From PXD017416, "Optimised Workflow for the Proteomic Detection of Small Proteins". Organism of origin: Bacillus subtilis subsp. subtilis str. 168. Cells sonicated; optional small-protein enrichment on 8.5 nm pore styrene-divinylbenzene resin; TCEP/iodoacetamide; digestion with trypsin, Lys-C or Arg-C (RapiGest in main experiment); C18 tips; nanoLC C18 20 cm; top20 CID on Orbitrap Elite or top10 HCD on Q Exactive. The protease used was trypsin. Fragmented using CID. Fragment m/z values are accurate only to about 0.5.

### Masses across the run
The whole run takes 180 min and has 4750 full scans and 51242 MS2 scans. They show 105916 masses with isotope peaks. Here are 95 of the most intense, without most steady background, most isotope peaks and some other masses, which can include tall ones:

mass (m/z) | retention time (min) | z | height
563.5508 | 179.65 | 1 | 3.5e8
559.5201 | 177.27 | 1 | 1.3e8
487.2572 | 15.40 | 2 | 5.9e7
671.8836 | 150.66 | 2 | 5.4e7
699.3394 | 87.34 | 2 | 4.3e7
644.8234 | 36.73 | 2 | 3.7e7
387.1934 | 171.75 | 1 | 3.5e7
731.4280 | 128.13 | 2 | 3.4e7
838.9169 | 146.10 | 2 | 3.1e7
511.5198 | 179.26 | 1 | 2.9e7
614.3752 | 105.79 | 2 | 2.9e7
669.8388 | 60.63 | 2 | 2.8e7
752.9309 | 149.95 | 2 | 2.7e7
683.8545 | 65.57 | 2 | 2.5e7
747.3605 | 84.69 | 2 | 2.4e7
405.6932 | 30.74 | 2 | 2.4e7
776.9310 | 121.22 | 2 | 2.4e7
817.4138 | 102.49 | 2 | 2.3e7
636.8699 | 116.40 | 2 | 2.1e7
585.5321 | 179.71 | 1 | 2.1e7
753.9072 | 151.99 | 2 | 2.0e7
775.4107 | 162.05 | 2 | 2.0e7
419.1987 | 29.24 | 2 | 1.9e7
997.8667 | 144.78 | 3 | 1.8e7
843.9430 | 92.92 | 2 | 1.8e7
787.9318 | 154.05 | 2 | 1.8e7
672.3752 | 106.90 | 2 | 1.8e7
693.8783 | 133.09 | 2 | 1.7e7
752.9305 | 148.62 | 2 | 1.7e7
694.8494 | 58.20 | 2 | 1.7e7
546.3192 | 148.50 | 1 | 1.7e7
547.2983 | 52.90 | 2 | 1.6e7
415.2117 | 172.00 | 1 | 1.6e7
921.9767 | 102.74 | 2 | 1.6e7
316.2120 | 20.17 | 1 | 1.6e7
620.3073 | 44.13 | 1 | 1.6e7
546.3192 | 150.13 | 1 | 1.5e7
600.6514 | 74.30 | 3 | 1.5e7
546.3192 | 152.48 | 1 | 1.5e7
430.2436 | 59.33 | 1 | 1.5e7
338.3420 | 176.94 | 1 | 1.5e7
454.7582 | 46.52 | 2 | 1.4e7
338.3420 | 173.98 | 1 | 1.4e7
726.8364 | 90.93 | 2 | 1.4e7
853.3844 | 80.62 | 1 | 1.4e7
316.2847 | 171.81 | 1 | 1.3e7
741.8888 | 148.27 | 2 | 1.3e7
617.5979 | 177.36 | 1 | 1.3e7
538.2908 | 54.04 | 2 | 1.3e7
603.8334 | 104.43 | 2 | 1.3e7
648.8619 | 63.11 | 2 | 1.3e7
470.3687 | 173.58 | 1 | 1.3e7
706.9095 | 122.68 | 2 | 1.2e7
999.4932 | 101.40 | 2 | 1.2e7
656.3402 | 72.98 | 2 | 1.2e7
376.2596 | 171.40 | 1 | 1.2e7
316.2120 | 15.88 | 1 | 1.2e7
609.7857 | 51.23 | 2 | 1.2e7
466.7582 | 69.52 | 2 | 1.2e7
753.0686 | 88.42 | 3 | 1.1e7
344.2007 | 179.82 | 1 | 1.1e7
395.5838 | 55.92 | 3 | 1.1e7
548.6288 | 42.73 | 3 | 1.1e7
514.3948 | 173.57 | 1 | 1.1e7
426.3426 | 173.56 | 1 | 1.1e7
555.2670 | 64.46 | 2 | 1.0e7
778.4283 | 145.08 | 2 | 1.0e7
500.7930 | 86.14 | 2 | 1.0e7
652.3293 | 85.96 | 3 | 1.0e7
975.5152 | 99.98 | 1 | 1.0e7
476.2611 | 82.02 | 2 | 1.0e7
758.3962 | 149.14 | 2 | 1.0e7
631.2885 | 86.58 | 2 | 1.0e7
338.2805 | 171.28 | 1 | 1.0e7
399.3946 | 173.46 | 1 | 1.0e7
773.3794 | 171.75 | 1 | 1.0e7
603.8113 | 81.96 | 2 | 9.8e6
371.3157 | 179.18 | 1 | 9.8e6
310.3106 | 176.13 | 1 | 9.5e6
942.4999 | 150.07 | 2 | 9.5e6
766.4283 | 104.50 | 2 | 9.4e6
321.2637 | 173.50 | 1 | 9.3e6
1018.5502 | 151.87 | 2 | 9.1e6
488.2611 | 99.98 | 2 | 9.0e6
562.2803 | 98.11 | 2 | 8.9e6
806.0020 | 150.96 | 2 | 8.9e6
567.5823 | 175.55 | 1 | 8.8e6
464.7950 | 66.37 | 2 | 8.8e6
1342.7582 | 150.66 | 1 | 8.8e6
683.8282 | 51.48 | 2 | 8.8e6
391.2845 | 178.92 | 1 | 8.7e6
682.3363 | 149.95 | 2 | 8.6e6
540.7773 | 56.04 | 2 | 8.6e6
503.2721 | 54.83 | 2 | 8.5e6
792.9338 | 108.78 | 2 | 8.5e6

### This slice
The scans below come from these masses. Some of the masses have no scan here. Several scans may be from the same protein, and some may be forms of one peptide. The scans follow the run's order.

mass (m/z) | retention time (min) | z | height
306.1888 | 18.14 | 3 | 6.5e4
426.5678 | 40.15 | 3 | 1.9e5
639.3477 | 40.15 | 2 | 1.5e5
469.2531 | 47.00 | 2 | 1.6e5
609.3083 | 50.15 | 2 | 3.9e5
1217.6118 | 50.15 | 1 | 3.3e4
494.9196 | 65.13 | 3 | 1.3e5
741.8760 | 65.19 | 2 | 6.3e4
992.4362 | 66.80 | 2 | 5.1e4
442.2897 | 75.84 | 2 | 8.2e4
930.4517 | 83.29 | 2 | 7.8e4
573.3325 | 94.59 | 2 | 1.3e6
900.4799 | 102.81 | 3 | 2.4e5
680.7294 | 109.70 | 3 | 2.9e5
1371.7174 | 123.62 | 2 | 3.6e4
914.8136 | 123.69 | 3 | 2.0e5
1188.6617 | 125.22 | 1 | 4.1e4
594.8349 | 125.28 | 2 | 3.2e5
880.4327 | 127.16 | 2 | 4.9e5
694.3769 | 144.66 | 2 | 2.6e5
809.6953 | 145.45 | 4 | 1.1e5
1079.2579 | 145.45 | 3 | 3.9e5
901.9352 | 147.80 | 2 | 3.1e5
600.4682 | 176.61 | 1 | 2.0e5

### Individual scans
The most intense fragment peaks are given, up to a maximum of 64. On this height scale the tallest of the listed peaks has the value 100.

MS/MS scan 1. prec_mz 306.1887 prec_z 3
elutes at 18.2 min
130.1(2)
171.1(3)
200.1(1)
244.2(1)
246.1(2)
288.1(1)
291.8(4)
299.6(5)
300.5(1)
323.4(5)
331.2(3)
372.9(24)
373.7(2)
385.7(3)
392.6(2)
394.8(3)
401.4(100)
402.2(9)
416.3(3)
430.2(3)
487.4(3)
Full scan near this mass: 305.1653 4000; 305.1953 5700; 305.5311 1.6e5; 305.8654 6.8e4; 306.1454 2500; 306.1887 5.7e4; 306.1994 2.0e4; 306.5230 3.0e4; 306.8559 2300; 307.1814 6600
Identified fragments: 416.3 = y3+ +LRK, 487.4 = y4+ +A, 200.1 = b1+ +[Carbamyl]-R, 331.2 = b2+ +M, 430.2 = b3+ +V, 385.7 = b6++ +ALR, 130.1 = y1-NH3+
Call: [Carbamyl]-RMVALRK, 0.35 or anything else, 0.65

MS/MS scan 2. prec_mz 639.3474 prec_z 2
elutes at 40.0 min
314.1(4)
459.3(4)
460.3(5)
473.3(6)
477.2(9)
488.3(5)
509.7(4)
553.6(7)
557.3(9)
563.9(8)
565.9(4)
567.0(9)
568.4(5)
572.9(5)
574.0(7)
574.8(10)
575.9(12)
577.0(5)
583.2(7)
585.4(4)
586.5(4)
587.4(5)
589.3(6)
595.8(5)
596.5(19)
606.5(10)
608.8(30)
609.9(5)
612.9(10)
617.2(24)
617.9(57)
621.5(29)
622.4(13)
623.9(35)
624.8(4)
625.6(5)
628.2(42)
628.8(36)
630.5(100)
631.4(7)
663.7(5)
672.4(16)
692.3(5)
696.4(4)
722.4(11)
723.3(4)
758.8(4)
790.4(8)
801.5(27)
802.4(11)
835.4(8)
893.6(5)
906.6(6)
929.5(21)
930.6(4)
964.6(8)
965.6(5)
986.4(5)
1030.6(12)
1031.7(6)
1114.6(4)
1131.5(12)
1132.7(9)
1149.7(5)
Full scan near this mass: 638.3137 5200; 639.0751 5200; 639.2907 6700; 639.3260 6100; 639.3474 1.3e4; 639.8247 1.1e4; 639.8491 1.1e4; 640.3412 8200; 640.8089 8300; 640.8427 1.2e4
Identified fragments: 477.2 = y4+, 790.4 = y7+ +AIE, 595.8 = y10++ +MLR, 488.3 = b4+, 672.4 = b6+ +AI, 801.5 = b7+ +E, 929.5 = b8+ +Q, 1030.6 = b9+ +T, 1131.5 = b10+ +T, 459.3 = y4-H2O+, 589.3 = y5-NH3+, 314.1 = b3-H2O+, 1114.6 = b10-NH3+, 630.5 = prec-H2O++, 802.4 = b7+ iso1, 930.6 = b8+ iso1, 1031.7 = b9+ iso1, 1132.7 = b10+ iso1
Call: SMLRAIEQTTK, 0.99

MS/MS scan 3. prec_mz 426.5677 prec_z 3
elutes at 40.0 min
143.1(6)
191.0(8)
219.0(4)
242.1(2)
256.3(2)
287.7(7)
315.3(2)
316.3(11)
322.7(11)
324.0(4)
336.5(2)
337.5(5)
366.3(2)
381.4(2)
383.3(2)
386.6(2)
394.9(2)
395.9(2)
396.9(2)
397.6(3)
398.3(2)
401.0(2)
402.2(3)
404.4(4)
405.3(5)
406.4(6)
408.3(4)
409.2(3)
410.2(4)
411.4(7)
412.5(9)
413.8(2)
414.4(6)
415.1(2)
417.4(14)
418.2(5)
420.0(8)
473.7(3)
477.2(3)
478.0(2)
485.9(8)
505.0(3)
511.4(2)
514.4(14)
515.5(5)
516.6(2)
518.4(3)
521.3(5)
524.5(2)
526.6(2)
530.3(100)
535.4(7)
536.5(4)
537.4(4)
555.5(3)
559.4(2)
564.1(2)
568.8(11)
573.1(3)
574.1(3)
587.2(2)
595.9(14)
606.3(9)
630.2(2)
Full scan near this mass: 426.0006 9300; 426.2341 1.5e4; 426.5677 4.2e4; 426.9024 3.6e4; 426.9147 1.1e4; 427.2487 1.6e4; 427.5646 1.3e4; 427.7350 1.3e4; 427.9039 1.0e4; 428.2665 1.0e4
Identified fragments: 606.3 = y5+, 316.3 = y8+++ +RAI, 530.3 = y9++ +L, 595.9 = y10++ +M, 219.0 = b2+ +SM
Call: SMLRAIEQTTK, 0.99

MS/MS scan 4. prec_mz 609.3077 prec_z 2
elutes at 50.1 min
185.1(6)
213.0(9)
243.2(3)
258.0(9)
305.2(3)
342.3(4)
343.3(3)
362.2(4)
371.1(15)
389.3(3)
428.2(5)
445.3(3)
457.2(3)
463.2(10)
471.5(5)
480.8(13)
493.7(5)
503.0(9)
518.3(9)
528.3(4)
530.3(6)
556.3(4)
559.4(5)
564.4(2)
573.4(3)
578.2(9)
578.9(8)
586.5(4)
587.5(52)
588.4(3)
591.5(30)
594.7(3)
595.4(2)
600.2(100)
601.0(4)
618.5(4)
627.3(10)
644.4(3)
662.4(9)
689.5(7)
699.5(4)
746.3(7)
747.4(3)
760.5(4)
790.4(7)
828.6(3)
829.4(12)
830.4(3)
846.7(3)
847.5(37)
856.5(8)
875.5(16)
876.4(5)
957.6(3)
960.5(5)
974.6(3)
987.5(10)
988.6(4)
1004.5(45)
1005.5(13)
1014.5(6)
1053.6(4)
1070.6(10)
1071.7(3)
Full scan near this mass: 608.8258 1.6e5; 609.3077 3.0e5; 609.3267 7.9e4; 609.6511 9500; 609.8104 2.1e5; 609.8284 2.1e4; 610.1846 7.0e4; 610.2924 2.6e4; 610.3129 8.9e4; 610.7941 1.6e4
Identified fragments: 305.2 = y3+ +TGK, 362.2 = y4+ +G, 463.2 = y5+ +T, 591.5 = y6+ +Q, 662.4 = y7+ +A, 790.4 = y8+ +Q, 847.5 = y9+ +G, 960.5 = y10+ +I, 480.8 = y10++, 530.3 = y11++ +V, 258.0 = b2+ +[Carbamyl]-DV, 371.1 = b3+ +I, 428.2 = b4+ +G, 556.3 = b5+ +Q, 627.3 = b6+ +A, 856.5 = b8+ +QT, 1014.5 = b10+ +GT, 445.3 = y5-H2O+, 573.4 = y6-H2O+, 644.4 = y7-H2O+, 829.4 = y9-H2O+, 528.3 = a5+, 600.2 = prec-H2O++
Call: [Carbamyl]-DVIGQAQTGTGK, 0.85 or anything else, 0.15

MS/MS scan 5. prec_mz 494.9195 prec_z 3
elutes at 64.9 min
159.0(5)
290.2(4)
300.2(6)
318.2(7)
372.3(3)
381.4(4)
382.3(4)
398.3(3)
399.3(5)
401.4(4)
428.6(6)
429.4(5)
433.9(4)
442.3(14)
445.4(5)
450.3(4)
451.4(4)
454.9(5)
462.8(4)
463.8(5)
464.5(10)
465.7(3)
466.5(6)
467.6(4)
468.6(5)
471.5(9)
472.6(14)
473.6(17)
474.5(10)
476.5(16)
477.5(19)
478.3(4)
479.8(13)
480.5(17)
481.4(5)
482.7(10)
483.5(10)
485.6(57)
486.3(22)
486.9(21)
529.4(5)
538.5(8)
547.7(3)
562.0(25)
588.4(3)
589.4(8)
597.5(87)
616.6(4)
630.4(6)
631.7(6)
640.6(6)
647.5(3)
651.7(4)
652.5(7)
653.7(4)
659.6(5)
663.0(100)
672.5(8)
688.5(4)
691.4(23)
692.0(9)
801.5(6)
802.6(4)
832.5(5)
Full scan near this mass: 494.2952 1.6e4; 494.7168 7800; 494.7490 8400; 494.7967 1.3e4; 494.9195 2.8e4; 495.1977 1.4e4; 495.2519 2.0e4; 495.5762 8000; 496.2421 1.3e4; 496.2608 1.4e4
Identified fragments: 529.4 = y4+, 630.4 = y5+ +T, 372.3 = y6++ +I, 562.0 = y9++ +MTF, 597.5 = y10++ +A, 663.0 = y11++ +M, 442.3 = y11+++, 691.4 = y12++ +G, 159.0 = b2+ +TG, 290.2 = b3+ +M
Call: TGMAMTFITPREK, 0.99

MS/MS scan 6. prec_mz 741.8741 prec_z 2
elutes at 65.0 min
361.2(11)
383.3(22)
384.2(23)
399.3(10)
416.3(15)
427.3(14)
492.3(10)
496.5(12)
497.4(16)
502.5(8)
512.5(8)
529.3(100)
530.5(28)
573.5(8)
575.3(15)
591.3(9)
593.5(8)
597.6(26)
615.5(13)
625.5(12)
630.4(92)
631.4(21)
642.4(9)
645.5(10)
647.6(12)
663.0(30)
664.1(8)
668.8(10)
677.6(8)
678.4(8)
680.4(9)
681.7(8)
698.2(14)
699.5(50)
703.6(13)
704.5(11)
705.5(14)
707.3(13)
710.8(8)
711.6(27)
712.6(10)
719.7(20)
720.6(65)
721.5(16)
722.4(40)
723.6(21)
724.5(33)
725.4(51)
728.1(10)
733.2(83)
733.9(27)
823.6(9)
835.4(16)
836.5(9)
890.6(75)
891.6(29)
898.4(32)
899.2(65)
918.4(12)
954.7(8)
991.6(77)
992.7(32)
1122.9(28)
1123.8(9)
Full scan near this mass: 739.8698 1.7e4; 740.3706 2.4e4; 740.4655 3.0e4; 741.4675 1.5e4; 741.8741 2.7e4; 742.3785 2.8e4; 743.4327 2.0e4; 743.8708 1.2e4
Same neutral mass as scan 5, at another charge and at about the same time. The peaks in common include scan 5's y4+, y5+, y10++ and y11++.
Identified fragments: 529.3 = y4+, 630.4 = y5+ +T, 890.6 = y7+ +FI, 991.6 = y8+ +T, 496.5 = y8++, 597.6 = y10++ +AM, 663.0 = y11++ +M, 361.2 = b4+, 492.3 = b5+ +M, 954.7 = b9+, 575.3 = b6-H2O+, 722.4 = b7-H2O+, 835.4 = b8-H2O+, 733.2 = prec-H2O++, 530.5 = y4+ iso1, 631.4 = y5+ iso1, 723.6 = b7-H2O+ iso1, 836.5 = b8-H2O+ iso1, 891.6 = y7+ iso1, 992.7 = y8+ iso1
Call: TGMAMTFITPREK, 0.99

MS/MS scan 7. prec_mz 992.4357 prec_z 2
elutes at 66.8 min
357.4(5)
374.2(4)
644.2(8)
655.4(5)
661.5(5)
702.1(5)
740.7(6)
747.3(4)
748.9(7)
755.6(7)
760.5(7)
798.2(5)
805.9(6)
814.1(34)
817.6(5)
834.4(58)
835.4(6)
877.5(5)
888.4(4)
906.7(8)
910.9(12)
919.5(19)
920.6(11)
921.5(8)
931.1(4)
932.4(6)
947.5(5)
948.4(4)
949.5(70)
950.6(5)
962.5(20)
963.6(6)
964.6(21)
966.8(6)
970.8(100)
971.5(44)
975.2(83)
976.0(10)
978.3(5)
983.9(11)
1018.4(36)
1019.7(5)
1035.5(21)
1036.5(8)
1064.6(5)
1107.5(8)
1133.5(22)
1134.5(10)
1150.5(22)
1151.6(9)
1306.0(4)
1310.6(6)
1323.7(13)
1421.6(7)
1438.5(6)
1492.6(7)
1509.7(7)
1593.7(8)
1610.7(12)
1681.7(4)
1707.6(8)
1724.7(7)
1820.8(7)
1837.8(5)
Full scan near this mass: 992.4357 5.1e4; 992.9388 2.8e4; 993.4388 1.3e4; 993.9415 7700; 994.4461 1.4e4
Identified fragments: 374.2 = y3+ +NIK, 834.4 = y7+, 949.5 = y8+ +D, 1064.6 = y9+ +D, 1323.7 = y11+ +VC[Carbamidomethyl], 814.1 = y13++ +FR, 661.5 = b5+, 760.5 = b6+ +V, 1035.5 = b8+ +C[Carbamidomethyl]D, 1150.5 = b9+ +D, 1310.6 = b10+ +C[Carbamidomethyl], 1438.5 = b11+ +Q, 1509.7 = b12+ +A, 1610.7 = b13+ +T, 1724.7 = b14+ +N, 1837.8 = b15+ +I, 919.5 = b15++, 357.4 = y3-NH3+, 817.6 = y7-NH3+, 932.4 = y8-NH3+, 1018.4 = b8-NH3+, 1133.5 = b9-NH3+, 1421.6 = b11-NH3+, 1492.6 = b12-NH3+, 1593.7 = b13-NH3+, 1820.8 = b15-NH3+, 835.4 = y7+ iso1, 950.6 = y8+ iso1, 1036.5 = b8+ iso1, 1134.5 = b9-NH3+ iso1, 1151.6 = b9+ iso1
Call: [Carbamyl]-ANEFRVC[Carbamidomethyl]DDC[Carbamidomethyl]QATNIK, 0.80 or anything else, 0.20

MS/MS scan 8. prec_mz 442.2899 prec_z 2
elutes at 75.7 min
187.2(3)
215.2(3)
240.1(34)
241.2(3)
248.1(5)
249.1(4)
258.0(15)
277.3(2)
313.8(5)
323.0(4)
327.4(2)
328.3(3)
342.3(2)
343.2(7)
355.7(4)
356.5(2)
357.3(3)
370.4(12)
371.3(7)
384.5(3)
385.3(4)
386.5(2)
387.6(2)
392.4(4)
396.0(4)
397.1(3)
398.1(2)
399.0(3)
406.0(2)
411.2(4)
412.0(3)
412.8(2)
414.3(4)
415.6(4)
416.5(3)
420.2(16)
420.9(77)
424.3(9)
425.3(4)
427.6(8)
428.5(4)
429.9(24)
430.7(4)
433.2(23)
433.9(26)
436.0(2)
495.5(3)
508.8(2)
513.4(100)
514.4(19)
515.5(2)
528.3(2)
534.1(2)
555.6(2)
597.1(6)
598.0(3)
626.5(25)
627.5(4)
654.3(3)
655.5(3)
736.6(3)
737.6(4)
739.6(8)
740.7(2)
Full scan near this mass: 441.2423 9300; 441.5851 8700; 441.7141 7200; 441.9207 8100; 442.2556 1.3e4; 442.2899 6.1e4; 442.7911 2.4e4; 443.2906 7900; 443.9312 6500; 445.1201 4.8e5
Identified fragments: 513.4 = y4+, 626.5 = y5+ +L, 739.6 = y6+ +L, 370.4 = y6++, 371.3 = b3+ +[Carbamyl]-TLL, 240.1 = b2-H2O+, 343.2 = a3+, 433.2 = prec-H2O++, 514.4 = y4+ iso1, 627.5 = y5+ iso1, 740.7 = y6+ iso1
Call: [Carbamyl]-TLLPRLK, 0.85 or anything else, 0.15

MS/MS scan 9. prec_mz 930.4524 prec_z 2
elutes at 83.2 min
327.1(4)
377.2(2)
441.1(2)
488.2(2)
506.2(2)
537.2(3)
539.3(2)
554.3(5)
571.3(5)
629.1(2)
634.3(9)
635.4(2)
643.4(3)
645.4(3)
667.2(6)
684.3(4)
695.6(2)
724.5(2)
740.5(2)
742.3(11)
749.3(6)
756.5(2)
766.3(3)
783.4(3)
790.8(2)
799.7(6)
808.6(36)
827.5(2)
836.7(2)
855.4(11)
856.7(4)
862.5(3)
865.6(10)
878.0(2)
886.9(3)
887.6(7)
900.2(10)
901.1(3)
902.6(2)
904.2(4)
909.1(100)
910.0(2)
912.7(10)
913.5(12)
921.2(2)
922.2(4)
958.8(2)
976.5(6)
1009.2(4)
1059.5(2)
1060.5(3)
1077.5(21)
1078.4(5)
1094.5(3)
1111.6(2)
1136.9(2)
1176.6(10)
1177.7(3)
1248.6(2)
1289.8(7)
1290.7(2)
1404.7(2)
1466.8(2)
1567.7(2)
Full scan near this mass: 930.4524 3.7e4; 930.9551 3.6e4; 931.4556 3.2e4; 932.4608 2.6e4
Identified fragments: 377.2 = y3+ +TEK, 506.2 = y4+ +E, 634.3 = y5+ +K, 749.3 = y6+ +D, 862.5 = y7+ +I, 976.5 = y8+ +N, 1077.5 = y9+ +T, 1176.6 = y10+ +V, 1289.8 = y11+ +L, 645.4 = y11++, 808.6 = y14++ +PND, 865.6 = y15++ +N, 571.3 = b5+, 684.3 = b6+ +L, 783.4 = b7+ +V, 1111.6 = b10+ +TNI, 742.3 = b13++ +DKE, 1059.5 = y9-H2O+, 1060.5 = y9-NH3+, 554.3 = b5-NH3+, 667.2 = b6-NH3+, 766.3 = b7-NH3+, 1094.5 = b10-NH3+, 1567.7 = b14-NH3+, 635.4 = y5+ iso1, 1078.4 = y9+ iso1, 1177.7 = y10+ iso1, 1290.7 = y11+ iso1
Call: [Carbamyl]-SNPNDLVTNIDKETEK, 0.80 or anything else, 0.20

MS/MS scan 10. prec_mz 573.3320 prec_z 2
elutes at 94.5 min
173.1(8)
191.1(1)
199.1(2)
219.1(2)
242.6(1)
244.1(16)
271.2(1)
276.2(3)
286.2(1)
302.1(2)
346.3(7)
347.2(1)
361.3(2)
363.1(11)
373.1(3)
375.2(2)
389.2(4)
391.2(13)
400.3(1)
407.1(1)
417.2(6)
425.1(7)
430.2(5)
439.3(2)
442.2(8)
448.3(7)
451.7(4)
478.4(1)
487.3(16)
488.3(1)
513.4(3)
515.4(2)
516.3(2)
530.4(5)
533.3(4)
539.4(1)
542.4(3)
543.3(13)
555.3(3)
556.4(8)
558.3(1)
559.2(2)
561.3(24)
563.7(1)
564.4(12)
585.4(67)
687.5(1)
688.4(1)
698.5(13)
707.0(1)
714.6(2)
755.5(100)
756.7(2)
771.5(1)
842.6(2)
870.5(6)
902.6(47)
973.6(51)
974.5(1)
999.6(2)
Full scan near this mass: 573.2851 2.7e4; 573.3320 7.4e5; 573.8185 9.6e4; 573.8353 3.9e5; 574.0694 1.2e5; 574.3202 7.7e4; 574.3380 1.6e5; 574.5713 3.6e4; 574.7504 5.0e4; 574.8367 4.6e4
Identified fragments: 276.2 = y2+ +EK, 375.2 = y3+ +V, 585.4 = y5+ +PL, 698.5 = y6+ +I, 755.5 = y7+ +G, 902.6 = y8+ +F, 451.7 = y8++, 973.6 = y9+ +A, 487.3 = y9++, 173.1 = b2+ +TA, 244.1 = b3+ +A, 391.2 = b4+ +F, 448.3 = b5+ +G, 561.3 = b6+ +I, 870.5 = b9+ +PLV, 373.1 = b4-H2O+, 430.2 = b5-H2O+, 543.3 = b6-H2O+, 363.1 = a4+, 533.3 = a6+, 564.4 = prec-H2O++, 974.5 = y9+ iso1
Call: TAAFGIPLVEK, 0.99

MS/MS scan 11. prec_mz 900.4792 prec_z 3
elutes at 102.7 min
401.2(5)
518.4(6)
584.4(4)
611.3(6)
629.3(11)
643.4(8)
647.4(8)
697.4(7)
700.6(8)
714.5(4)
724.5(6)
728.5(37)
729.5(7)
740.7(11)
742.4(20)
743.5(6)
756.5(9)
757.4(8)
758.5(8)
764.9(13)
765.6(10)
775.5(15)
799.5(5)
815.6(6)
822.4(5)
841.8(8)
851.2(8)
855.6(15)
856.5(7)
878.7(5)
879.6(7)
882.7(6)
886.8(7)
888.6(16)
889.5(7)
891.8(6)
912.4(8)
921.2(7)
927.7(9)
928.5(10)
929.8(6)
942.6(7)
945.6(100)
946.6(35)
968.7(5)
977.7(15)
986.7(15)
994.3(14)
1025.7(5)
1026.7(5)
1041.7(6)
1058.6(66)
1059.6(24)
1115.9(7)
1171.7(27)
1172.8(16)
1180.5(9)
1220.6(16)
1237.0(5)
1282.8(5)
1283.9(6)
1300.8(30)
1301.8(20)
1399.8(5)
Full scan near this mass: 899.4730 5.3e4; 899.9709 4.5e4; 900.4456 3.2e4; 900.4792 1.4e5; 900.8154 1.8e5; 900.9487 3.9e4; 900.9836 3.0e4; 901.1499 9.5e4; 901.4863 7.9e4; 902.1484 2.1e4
Identified fragments: 518.4 = y5+, 728.5 = y7+ +PL, 942.6 = y9+ +TI, 740.7 = y14++, 643.4 = b6+, 1220.6 = b11+, 815.6 = b15++, 879.6 = b16++ +Q, 986.7 = b18++ +TI, 977.7 = b18-H2O++, 729.5 = y7+ iso1
Call: AINRMGFEEATPIQAQTIPLGLSNK, 0.90

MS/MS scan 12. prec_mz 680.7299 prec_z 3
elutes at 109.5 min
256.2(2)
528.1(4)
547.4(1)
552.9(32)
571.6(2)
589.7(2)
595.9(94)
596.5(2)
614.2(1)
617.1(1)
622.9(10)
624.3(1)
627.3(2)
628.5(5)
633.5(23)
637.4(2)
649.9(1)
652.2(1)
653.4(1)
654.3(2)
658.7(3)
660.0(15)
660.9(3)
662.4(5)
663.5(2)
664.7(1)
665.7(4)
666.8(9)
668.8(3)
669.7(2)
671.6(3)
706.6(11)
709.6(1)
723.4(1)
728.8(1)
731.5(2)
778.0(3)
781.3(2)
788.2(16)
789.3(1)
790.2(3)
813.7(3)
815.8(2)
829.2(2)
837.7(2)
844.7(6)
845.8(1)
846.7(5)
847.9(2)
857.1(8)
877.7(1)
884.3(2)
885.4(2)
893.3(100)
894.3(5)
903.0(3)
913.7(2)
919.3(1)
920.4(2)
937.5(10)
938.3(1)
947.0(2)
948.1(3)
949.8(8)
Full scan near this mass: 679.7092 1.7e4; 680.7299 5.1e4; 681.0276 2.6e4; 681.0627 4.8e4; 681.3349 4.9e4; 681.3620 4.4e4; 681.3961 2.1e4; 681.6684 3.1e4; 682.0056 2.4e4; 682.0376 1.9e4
Identified fragments: 528.1 = y9++, 706.6 = y13++, 788.2 = y14++ +Y, 844.7 = y15++ +I, 893.3 = y16++ +P, 595.9 = y16+++, 949.8 = y17++ +L, 633.5 = y17+++
Call: [Carbamyl]-VLPIYGGQDIGRQIRALK, 0.40 or anything else, 0.60

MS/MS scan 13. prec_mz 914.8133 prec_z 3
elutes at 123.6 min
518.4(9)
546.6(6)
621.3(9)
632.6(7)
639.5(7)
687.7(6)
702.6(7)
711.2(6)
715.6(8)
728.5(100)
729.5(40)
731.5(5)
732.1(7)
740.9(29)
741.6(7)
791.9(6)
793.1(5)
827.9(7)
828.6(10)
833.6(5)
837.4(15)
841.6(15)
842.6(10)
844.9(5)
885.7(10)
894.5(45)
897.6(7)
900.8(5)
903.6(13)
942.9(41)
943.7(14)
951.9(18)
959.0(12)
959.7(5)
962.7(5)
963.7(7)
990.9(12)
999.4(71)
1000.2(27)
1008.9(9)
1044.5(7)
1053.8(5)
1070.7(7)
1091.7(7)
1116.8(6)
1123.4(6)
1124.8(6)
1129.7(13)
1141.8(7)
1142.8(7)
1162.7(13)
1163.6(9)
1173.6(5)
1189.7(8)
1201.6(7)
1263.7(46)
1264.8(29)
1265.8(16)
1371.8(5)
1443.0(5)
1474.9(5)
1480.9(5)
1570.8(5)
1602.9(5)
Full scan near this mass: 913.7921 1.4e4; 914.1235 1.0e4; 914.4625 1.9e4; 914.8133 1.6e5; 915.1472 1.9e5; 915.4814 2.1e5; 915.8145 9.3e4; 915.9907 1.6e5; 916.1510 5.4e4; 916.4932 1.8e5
Against scan 11, the neutral mass is about 43.00 Da heavier. Recurring here: that scan's y5+, y7+ and y14++. Shifted by that mass, divided by the ion's charge: scan 11's b11+ to 1263.7, b15++ to 837.4.
Identified fragments: 518.4 = y5+, 728.5 = y7+ +PL, 841.6 = y8+ +I, 1070.7 = y10+ +QT, 740.9 = y14++, 833.6 = b7+, 962.7 = b8+ +E, 1091.7 = b9+ +E, 1162.7 = b10+ +A, 1263.7 = b11+ +T, 632.6 = b11++, 837.4 = b15++, 951.9 = b17++ +QT, 1053.8 = y10-NH3+, 1124.8 = y11-NH3+, 942.9 = b17-H2O++ or y9+, 729.5 = y7+ iso1, 842.6 = y8+ iso1, 1163.6 = b10+ iso1, 1264.8 = b11+ iso1
Call: [Carbamyl]-AINRMGFEEATPIQAQTIPLGLSNK, 0.70 or anything else, 0.30

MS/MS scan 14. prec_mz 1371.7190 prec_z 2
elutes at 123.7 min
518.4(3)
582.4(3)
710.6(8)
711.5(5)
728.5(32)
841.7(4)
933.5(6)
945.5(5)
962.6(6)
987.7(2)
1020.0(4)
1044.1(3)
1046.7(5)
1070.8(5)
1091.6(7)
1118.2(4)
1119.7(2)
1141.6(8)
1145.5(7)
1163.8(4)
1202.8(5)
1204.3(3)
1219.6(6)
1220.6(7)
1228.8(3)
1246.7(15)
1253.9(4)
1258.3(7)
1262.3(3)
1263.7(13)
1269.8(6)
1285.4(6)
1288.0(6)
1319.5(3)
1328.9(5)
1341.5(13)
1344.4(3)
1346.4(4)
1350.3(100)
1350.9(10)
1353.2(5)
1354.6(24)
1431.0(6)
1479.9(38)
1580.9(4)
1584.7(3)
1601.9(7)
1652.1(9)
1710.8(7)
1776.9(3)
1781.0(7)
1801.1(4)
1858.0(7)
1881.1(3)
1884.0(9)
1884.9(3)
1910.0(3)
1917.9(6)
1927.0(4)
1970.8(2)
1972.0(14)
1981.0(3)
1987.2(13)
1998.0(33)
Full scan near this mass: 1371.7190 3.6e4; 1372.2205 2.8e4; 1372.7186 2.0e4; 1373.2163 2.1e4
Against scan 11, this peptide measures about 43.01 Da heavier. Shared peaks include scan 11's y5+ and y7+. Moved by the same mass: that scan's b11+ to 1263.7.
Identified fragments: 518.4 = y5+, 728.5 = y7+ +PL, 841.7 = y8+ +I, 1070.8 = y10+ +QT, 1269.8 = y12+ +QA, 1479.9 = y14+ +PI, 1652.1 = y16+ +AT, 1781.0 = y17+ +E, 1910.0 = y18+ +E, 1258.3 = y23++, 962.6 = b8+, 1091.6 = b9+ +E, 1263.7 = b11+ +AT, 1601.9 = b14+ +PIQ, 710.6 = y7-H2O+, 945.5 = b8-NH3+, 1145.5 = b10-NH3+, 1246.7 = b11-NH3+, 1584.7 = b14-NH3+, 1884.0 = b17-H2O+, 1998.0 = b18-NH3+, 1987.2 = a18+
Call: [Carbamyl]-AINRMGFEEATPIQAQTIPLGLSNK, 0.85 or anything else, 0.15

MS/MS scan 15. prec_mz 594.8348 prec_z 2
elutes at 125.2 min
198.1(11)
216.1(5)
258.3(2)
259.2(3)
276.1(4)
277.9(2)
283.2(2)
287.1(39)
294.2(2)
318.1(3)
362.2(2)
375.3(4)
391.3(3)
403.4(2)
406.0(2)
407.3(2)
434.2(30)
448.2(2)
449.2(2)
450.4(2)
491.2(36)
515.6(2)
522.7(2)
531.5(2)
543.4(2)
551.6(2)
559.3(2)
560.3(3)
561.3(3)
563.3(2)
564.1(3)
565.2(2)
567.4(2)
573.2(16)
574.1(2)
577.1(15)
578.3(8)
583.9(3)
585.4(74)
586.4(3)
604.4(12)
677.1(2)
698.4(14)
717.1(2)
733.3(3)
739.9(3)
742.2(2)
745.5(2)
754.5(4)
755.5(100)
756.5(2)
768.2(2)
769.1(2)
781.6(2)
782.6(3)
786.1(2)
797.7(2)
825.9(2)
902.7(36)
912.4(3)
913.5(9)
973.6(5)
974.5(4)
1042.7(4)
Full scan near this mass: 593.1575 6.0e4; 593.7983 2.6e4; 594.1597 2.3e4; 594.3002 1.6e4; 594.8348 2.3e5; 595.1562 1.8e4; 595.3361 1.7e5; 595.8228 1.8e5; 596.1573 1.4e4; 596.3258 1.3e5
Against scan 10, this peptide measures about 43.01 Da heavier. The peaks in common include that scan's y2+, y3+, y5+, y6+, y7+, y8+ and y9+. Moved by the same mass: scan 10's b2+ to 216.1, b3+ to 287.1, b4+ to 434.2, b5+ to 491.2, b6+ to 604.4.
Identified fragments: 276.1 = y2+ +EK, 375.3 = y3+ +V, 585.4 = y5+ +PL, 698.4 = y6+ +I, 755.5 = y7+ +G, 902.7 = y8+ +F, 973.6 = y9+ +A, 216.1 = b2+ +[Carbamyl]-TA, 287.1 = b3+ +A, 434.2 = b4+ +F, 491.2 = b5+ +G, 604.4 = b6+ +I, 913.5 = b9+ +PLV, 1042.7 = b10+ +E, 567.4 = y5-H2O+, 198.1 = b2-H2O+, 756.5 = y7+ iso1
Call: [Carbamyl]-TAAFGIPLVEK, 0.90

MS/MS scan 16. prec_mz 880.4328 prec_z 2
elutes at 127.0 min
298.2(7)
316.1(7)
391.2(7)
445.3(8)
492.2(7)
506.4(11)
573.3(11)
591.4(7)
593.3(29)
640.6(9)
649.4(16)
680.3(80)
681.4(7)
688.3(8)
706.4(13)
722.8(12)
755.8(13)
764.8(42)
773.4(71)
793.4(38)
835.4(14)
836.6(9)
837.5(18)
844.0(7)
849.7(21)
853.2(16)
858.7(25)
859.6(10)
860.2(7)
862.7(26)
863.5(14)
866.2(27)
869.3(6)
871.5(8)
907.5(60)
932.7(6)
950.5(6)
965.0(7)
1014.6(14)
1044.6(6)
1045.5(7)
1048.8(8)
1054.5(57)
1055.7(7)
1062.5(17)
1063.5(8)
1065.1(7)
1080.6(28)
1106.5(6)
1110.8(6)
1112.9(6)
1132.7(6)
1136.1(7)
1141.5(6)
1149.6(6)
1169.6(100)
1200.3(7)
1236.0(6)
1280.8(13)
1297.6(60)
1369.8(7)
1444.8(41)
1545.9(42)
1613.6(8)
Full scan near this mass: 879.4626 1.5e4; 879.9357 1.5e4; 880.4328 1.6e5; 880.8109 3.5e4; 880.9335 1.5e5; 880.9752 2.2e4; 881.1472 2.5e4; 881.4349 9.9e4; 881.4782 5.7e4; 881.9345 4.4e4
Identified fragments: 391.2 = y3+ +LMK, 506.4 = y4+ +D, 593.3 = y5+ +S, 680.3 = y6+ +S, 793.4 = y7+ +L, 907.5 = y8+ +N, 1054.5 = y9+ +F, 1169.6 = y10+ +D, 1297.6 = y11+ +Q, 649.4 = y11++, 1444.8 = y12+ +F, 722.8 = y12++, 1545.9 = y13+ +T, 773.4 = y13++, 316.1 = b3+ +TIT, 591.4 = b5+ +FQ, 706.4 = b6+ +D, 1080.6 = b9+ +FNL, 1369.8 = b12+ +SSD, 640.6 = y11-H2O++, 298.2 = b3-H2O+, 573.3 = b5-H2O+, 688.3 = b6-H2O+, 835.4 = b7-H2O+, 950.5 = b8-NH3+, 1062.5 = b9-H2O+, 1149.6 = b10-H2O+, 445.3 = b4-H2O+ or y8-H2O++, 871.5 = prec-H2O++, 681.4 = y6+ iso1, 836.6 = b7-H2O+ iso1, 1055.7 = y9+ iso1
Call: TITFQDFNLSSDLMK, 0.99

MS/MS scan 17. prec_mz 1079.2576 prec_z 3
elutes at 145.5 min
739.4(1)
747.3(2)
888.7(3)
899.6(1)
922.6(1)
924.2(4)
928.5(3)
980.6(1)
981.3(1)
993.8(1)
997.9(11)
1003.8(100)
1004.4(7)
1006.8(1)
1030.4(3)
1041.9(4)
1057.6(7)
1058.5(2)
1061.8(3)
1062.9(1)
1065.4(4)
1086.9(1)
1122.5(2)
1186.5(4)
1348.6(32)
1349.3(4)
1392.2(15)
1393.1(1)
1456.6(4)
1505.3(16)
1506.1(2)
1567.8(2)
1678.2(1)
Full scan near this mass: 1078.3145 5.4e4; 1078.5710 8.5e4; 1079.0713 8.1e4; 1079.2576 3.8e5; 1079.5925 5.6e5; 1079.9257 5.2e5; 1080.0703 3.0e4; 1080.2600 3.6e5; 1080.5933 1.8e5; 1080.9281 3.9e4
Identified fragments: 888.7 = y15++, 924.2 = y16++ +A, 1030.4 = y18++ +VI, 1122.5 = y20++ +AI, 1186.5 = y21++ +Q, 1348.6 = y24++ +PNI, 1392.2 = y25++ +S, 928.5 = y25+++, 1456.6 = y26++ +E, 1505.3 = y27++ +P, 1003.8 = y27+++, 1041.9 = y28+++ +N, 997.9 = y27-H2O+++
Call: INPESPNIQAIVIAPTRELAIQVSEELYK, 0.90

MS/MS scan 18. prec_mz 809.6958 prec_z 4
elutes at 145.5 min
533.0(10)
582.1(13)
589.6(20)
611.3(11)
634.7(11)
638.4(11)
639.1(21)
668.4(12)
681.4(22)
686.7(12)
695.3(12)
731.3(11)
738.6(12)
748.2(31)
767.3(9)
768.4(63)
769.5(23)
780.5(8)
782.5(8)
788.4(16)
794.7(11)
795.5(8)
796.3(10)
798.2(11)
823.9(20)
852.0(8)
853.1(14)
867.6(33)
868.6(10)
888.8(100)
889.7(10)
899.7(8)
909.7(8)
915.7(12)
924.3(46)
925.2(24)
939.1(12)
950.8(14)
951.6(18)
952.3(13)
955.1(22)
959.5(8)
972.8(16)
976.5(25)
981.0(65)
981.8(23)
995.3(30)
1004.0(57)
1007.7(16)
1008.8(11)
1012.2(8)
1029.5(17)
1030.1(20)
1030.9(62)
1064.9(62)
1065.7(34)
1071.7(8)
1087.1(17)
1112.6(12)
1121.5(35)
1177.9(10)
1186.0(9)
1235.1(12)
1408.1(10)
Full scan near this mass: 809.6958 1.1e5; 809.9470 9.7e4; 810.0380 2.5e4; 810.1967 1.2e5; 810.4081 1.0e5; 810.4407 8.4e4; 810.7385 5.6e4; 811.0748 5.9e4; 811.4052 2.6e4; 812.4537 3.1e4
Same neutral mass as scan 17, at another charge and at about the same time. Shared peaks include that scan's y15++, y16++, y18++ and y27+++.
Identified fragments: 681.4 = y5+, 768.4 = y6+ +S, 867.6 = y7+ +V, 888.8 = y15++, 924.3 = y16++ +A, 981.0 = y17++ +I, 1030.1 = y18++ +V, 1087.1 = y19++ +I, 1004.0 = y27+++, 638.4 = b6+, 731.3 = b14++, 972.8 = b18++, 1064.9 = b20++ +LA, 1121.5 = b21++ +I, 1235.1 = b23++ +QV, 976.5 = b9-NH3+, 769.5 = y6+ iso1, 868.6 = y7+ iso1
Call: INPESPNIQAIVIAPTRELAIQVSEELYK, 0.99

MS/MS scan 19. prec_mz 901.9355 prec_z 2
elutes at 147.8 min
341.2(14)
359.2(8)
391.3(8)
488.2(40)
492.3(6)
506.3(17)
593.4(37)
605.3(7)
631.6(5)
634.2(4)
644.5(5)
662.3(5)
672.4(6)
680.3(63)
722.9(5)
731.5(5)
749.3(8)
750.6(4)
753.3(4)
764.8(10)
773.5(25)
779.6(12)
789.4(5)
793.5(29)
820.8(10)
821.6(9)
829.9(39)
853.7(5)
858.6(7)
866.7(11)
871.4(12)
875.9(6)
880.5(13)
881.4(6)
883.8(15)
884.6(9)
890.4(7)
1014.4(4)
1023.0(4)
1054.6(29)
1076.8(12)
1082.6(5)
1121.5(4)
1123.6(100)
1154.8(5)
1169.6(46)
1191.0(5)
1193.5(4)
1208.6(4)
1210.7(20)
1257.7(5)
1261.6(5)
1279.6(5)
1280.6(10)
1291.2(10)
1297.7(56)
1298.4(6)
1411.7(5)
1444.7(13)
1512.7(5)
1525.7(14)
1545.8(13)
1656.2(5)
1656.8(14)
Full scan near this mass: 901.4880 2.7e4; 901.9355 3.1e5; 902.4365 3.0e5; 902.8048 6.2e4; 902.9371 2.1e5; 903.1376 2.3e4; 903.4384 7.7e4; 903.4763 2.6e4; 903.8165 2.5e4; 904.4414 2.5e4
Against scan 16, the neutral mass is about 43.01 Da heavier. The peaks in common include that scan's y7+, y9+, y10+, y11+, y12+, y12++, y13+ and y13++. Shifted by that mass: scan 16's b3+ to 359.2, b6+ to 749.3, b9+ to 1123.6.
Identified fragments: 391.3 = y3+ +LMK, 593.4 = y5+ +SD, 680.3 = y6+ +S, 793.5 = y7+ +L, 1054.6 = y9+ +FN, 1169.6 = y10+ +D, 1297.7 = y11+ +Q, 1444.7 = y12+ +F, 722.9 = y12++, 1545.8 = y13+ +T, 773.5 = y13++, 829.9 = y14++ +I, 359.2 = b3+ +[Carbamyl]-TIT, 749.3 = b6+ +FQD, 1123.6 = b9+ +FNL, 1210.7 = b10+ +S, 1525.7 = b13+ +SDL, 1656.8 = b14+ +M, 662.3 = y6-H2O+, 341.2 = b3-H2O+, 731.5 = b6-H2O+, 506.3 = y4+ or b4+, 1280.6 = b11-NH3+ or y11-NH3+
Call: [Carbamyl]-TITFQDFNLSSDLMK, 0.85 or anything else, 0.15

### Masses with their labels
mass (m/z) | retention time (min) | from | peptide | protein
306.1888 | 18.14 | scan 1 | [Carbamyl]-RMVALRK (only a guess) | cshA, if the peptide is right
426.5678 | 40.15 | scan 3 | SMLRAIEQTTK | cshA
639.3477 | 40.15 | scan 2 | SMLRAIEQTTK | cshA
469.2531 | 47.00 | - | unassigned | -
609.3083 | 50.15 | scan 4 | [Carbamyl]-DVIGQAQTGTGK | cshA
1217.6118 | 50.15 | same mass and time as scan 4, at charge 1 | [Carbamyl]-DVIGQAQTGTGK | cshA
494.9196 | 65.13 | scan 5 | TGMAMTFITPREK | cshA
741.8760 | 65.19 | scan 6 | TGMAMTFITPREK | cshA
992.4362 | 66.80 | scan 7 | [Carbamyl]-ANEFRVC[Carbamidomethyl]DDC[Carbamidomethyl]QATNIK (uncertain) | ywzC, if the peptide is right
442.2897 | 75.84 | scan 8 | [Carbamyl]-TLLPRLK | ywzC
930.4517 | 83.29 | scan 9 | [Carbamyl]-SNPNDLVTNIDKETEK (uncertain) | suhB, if the peptide is right
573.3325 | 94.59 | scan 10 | TAAFGIPLVEK | cshA
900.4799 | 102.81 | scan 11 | AINRMGFEEATPIQAQTIPLGLSNK | cshA
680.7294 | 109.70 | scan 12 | [Carbamyl]-VLPIYGGQDIGRQIRALK (only a guess) | cshA, if the peptide is right
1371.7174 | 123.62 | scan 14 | [Carbamyl]-AINRMGFEEATPIQAQTIPLGLSNK | cshA
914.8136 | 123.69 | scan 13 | [Carbamyl]-AINRMGFEEATPIQAQTIPLGLSNK (uncertain) | cshA, if the peptide is right
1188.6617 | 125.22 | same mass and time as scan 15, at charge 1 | [Carbamyl]-TAAFGIPLVEK | cshA
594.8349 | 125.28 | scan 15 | [Carbamyl]-TAAFGIPLVEK | cshA
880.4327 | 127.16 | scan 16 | TITFQDFNLSSDLMK | cshA
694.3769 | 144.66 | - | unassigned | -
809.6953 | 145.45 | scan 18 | INPESPNIQAIVIAPTRELAIQVSEELYK | cshA
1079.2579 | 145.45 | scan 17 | INPESPNIQAIVIAPTRELAIQVSEELYK | cshA
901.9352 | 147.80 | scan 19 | [Carbamyl]-TITFQDFNLSSDLMK | cshA
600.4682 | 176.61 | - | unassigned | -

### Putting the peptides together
- Scans 2, 3, 4, 5, 6, 10, 11, 14, 15, 16, 17, 18 and 19: 7 peptides of DEAD-box ATP-dependent RNA helicase CshA (cshA, P96614). These scans cover residues 2-93 and 338-361 of its 494 residues. Scans 1, 12 and 13 may belong here too.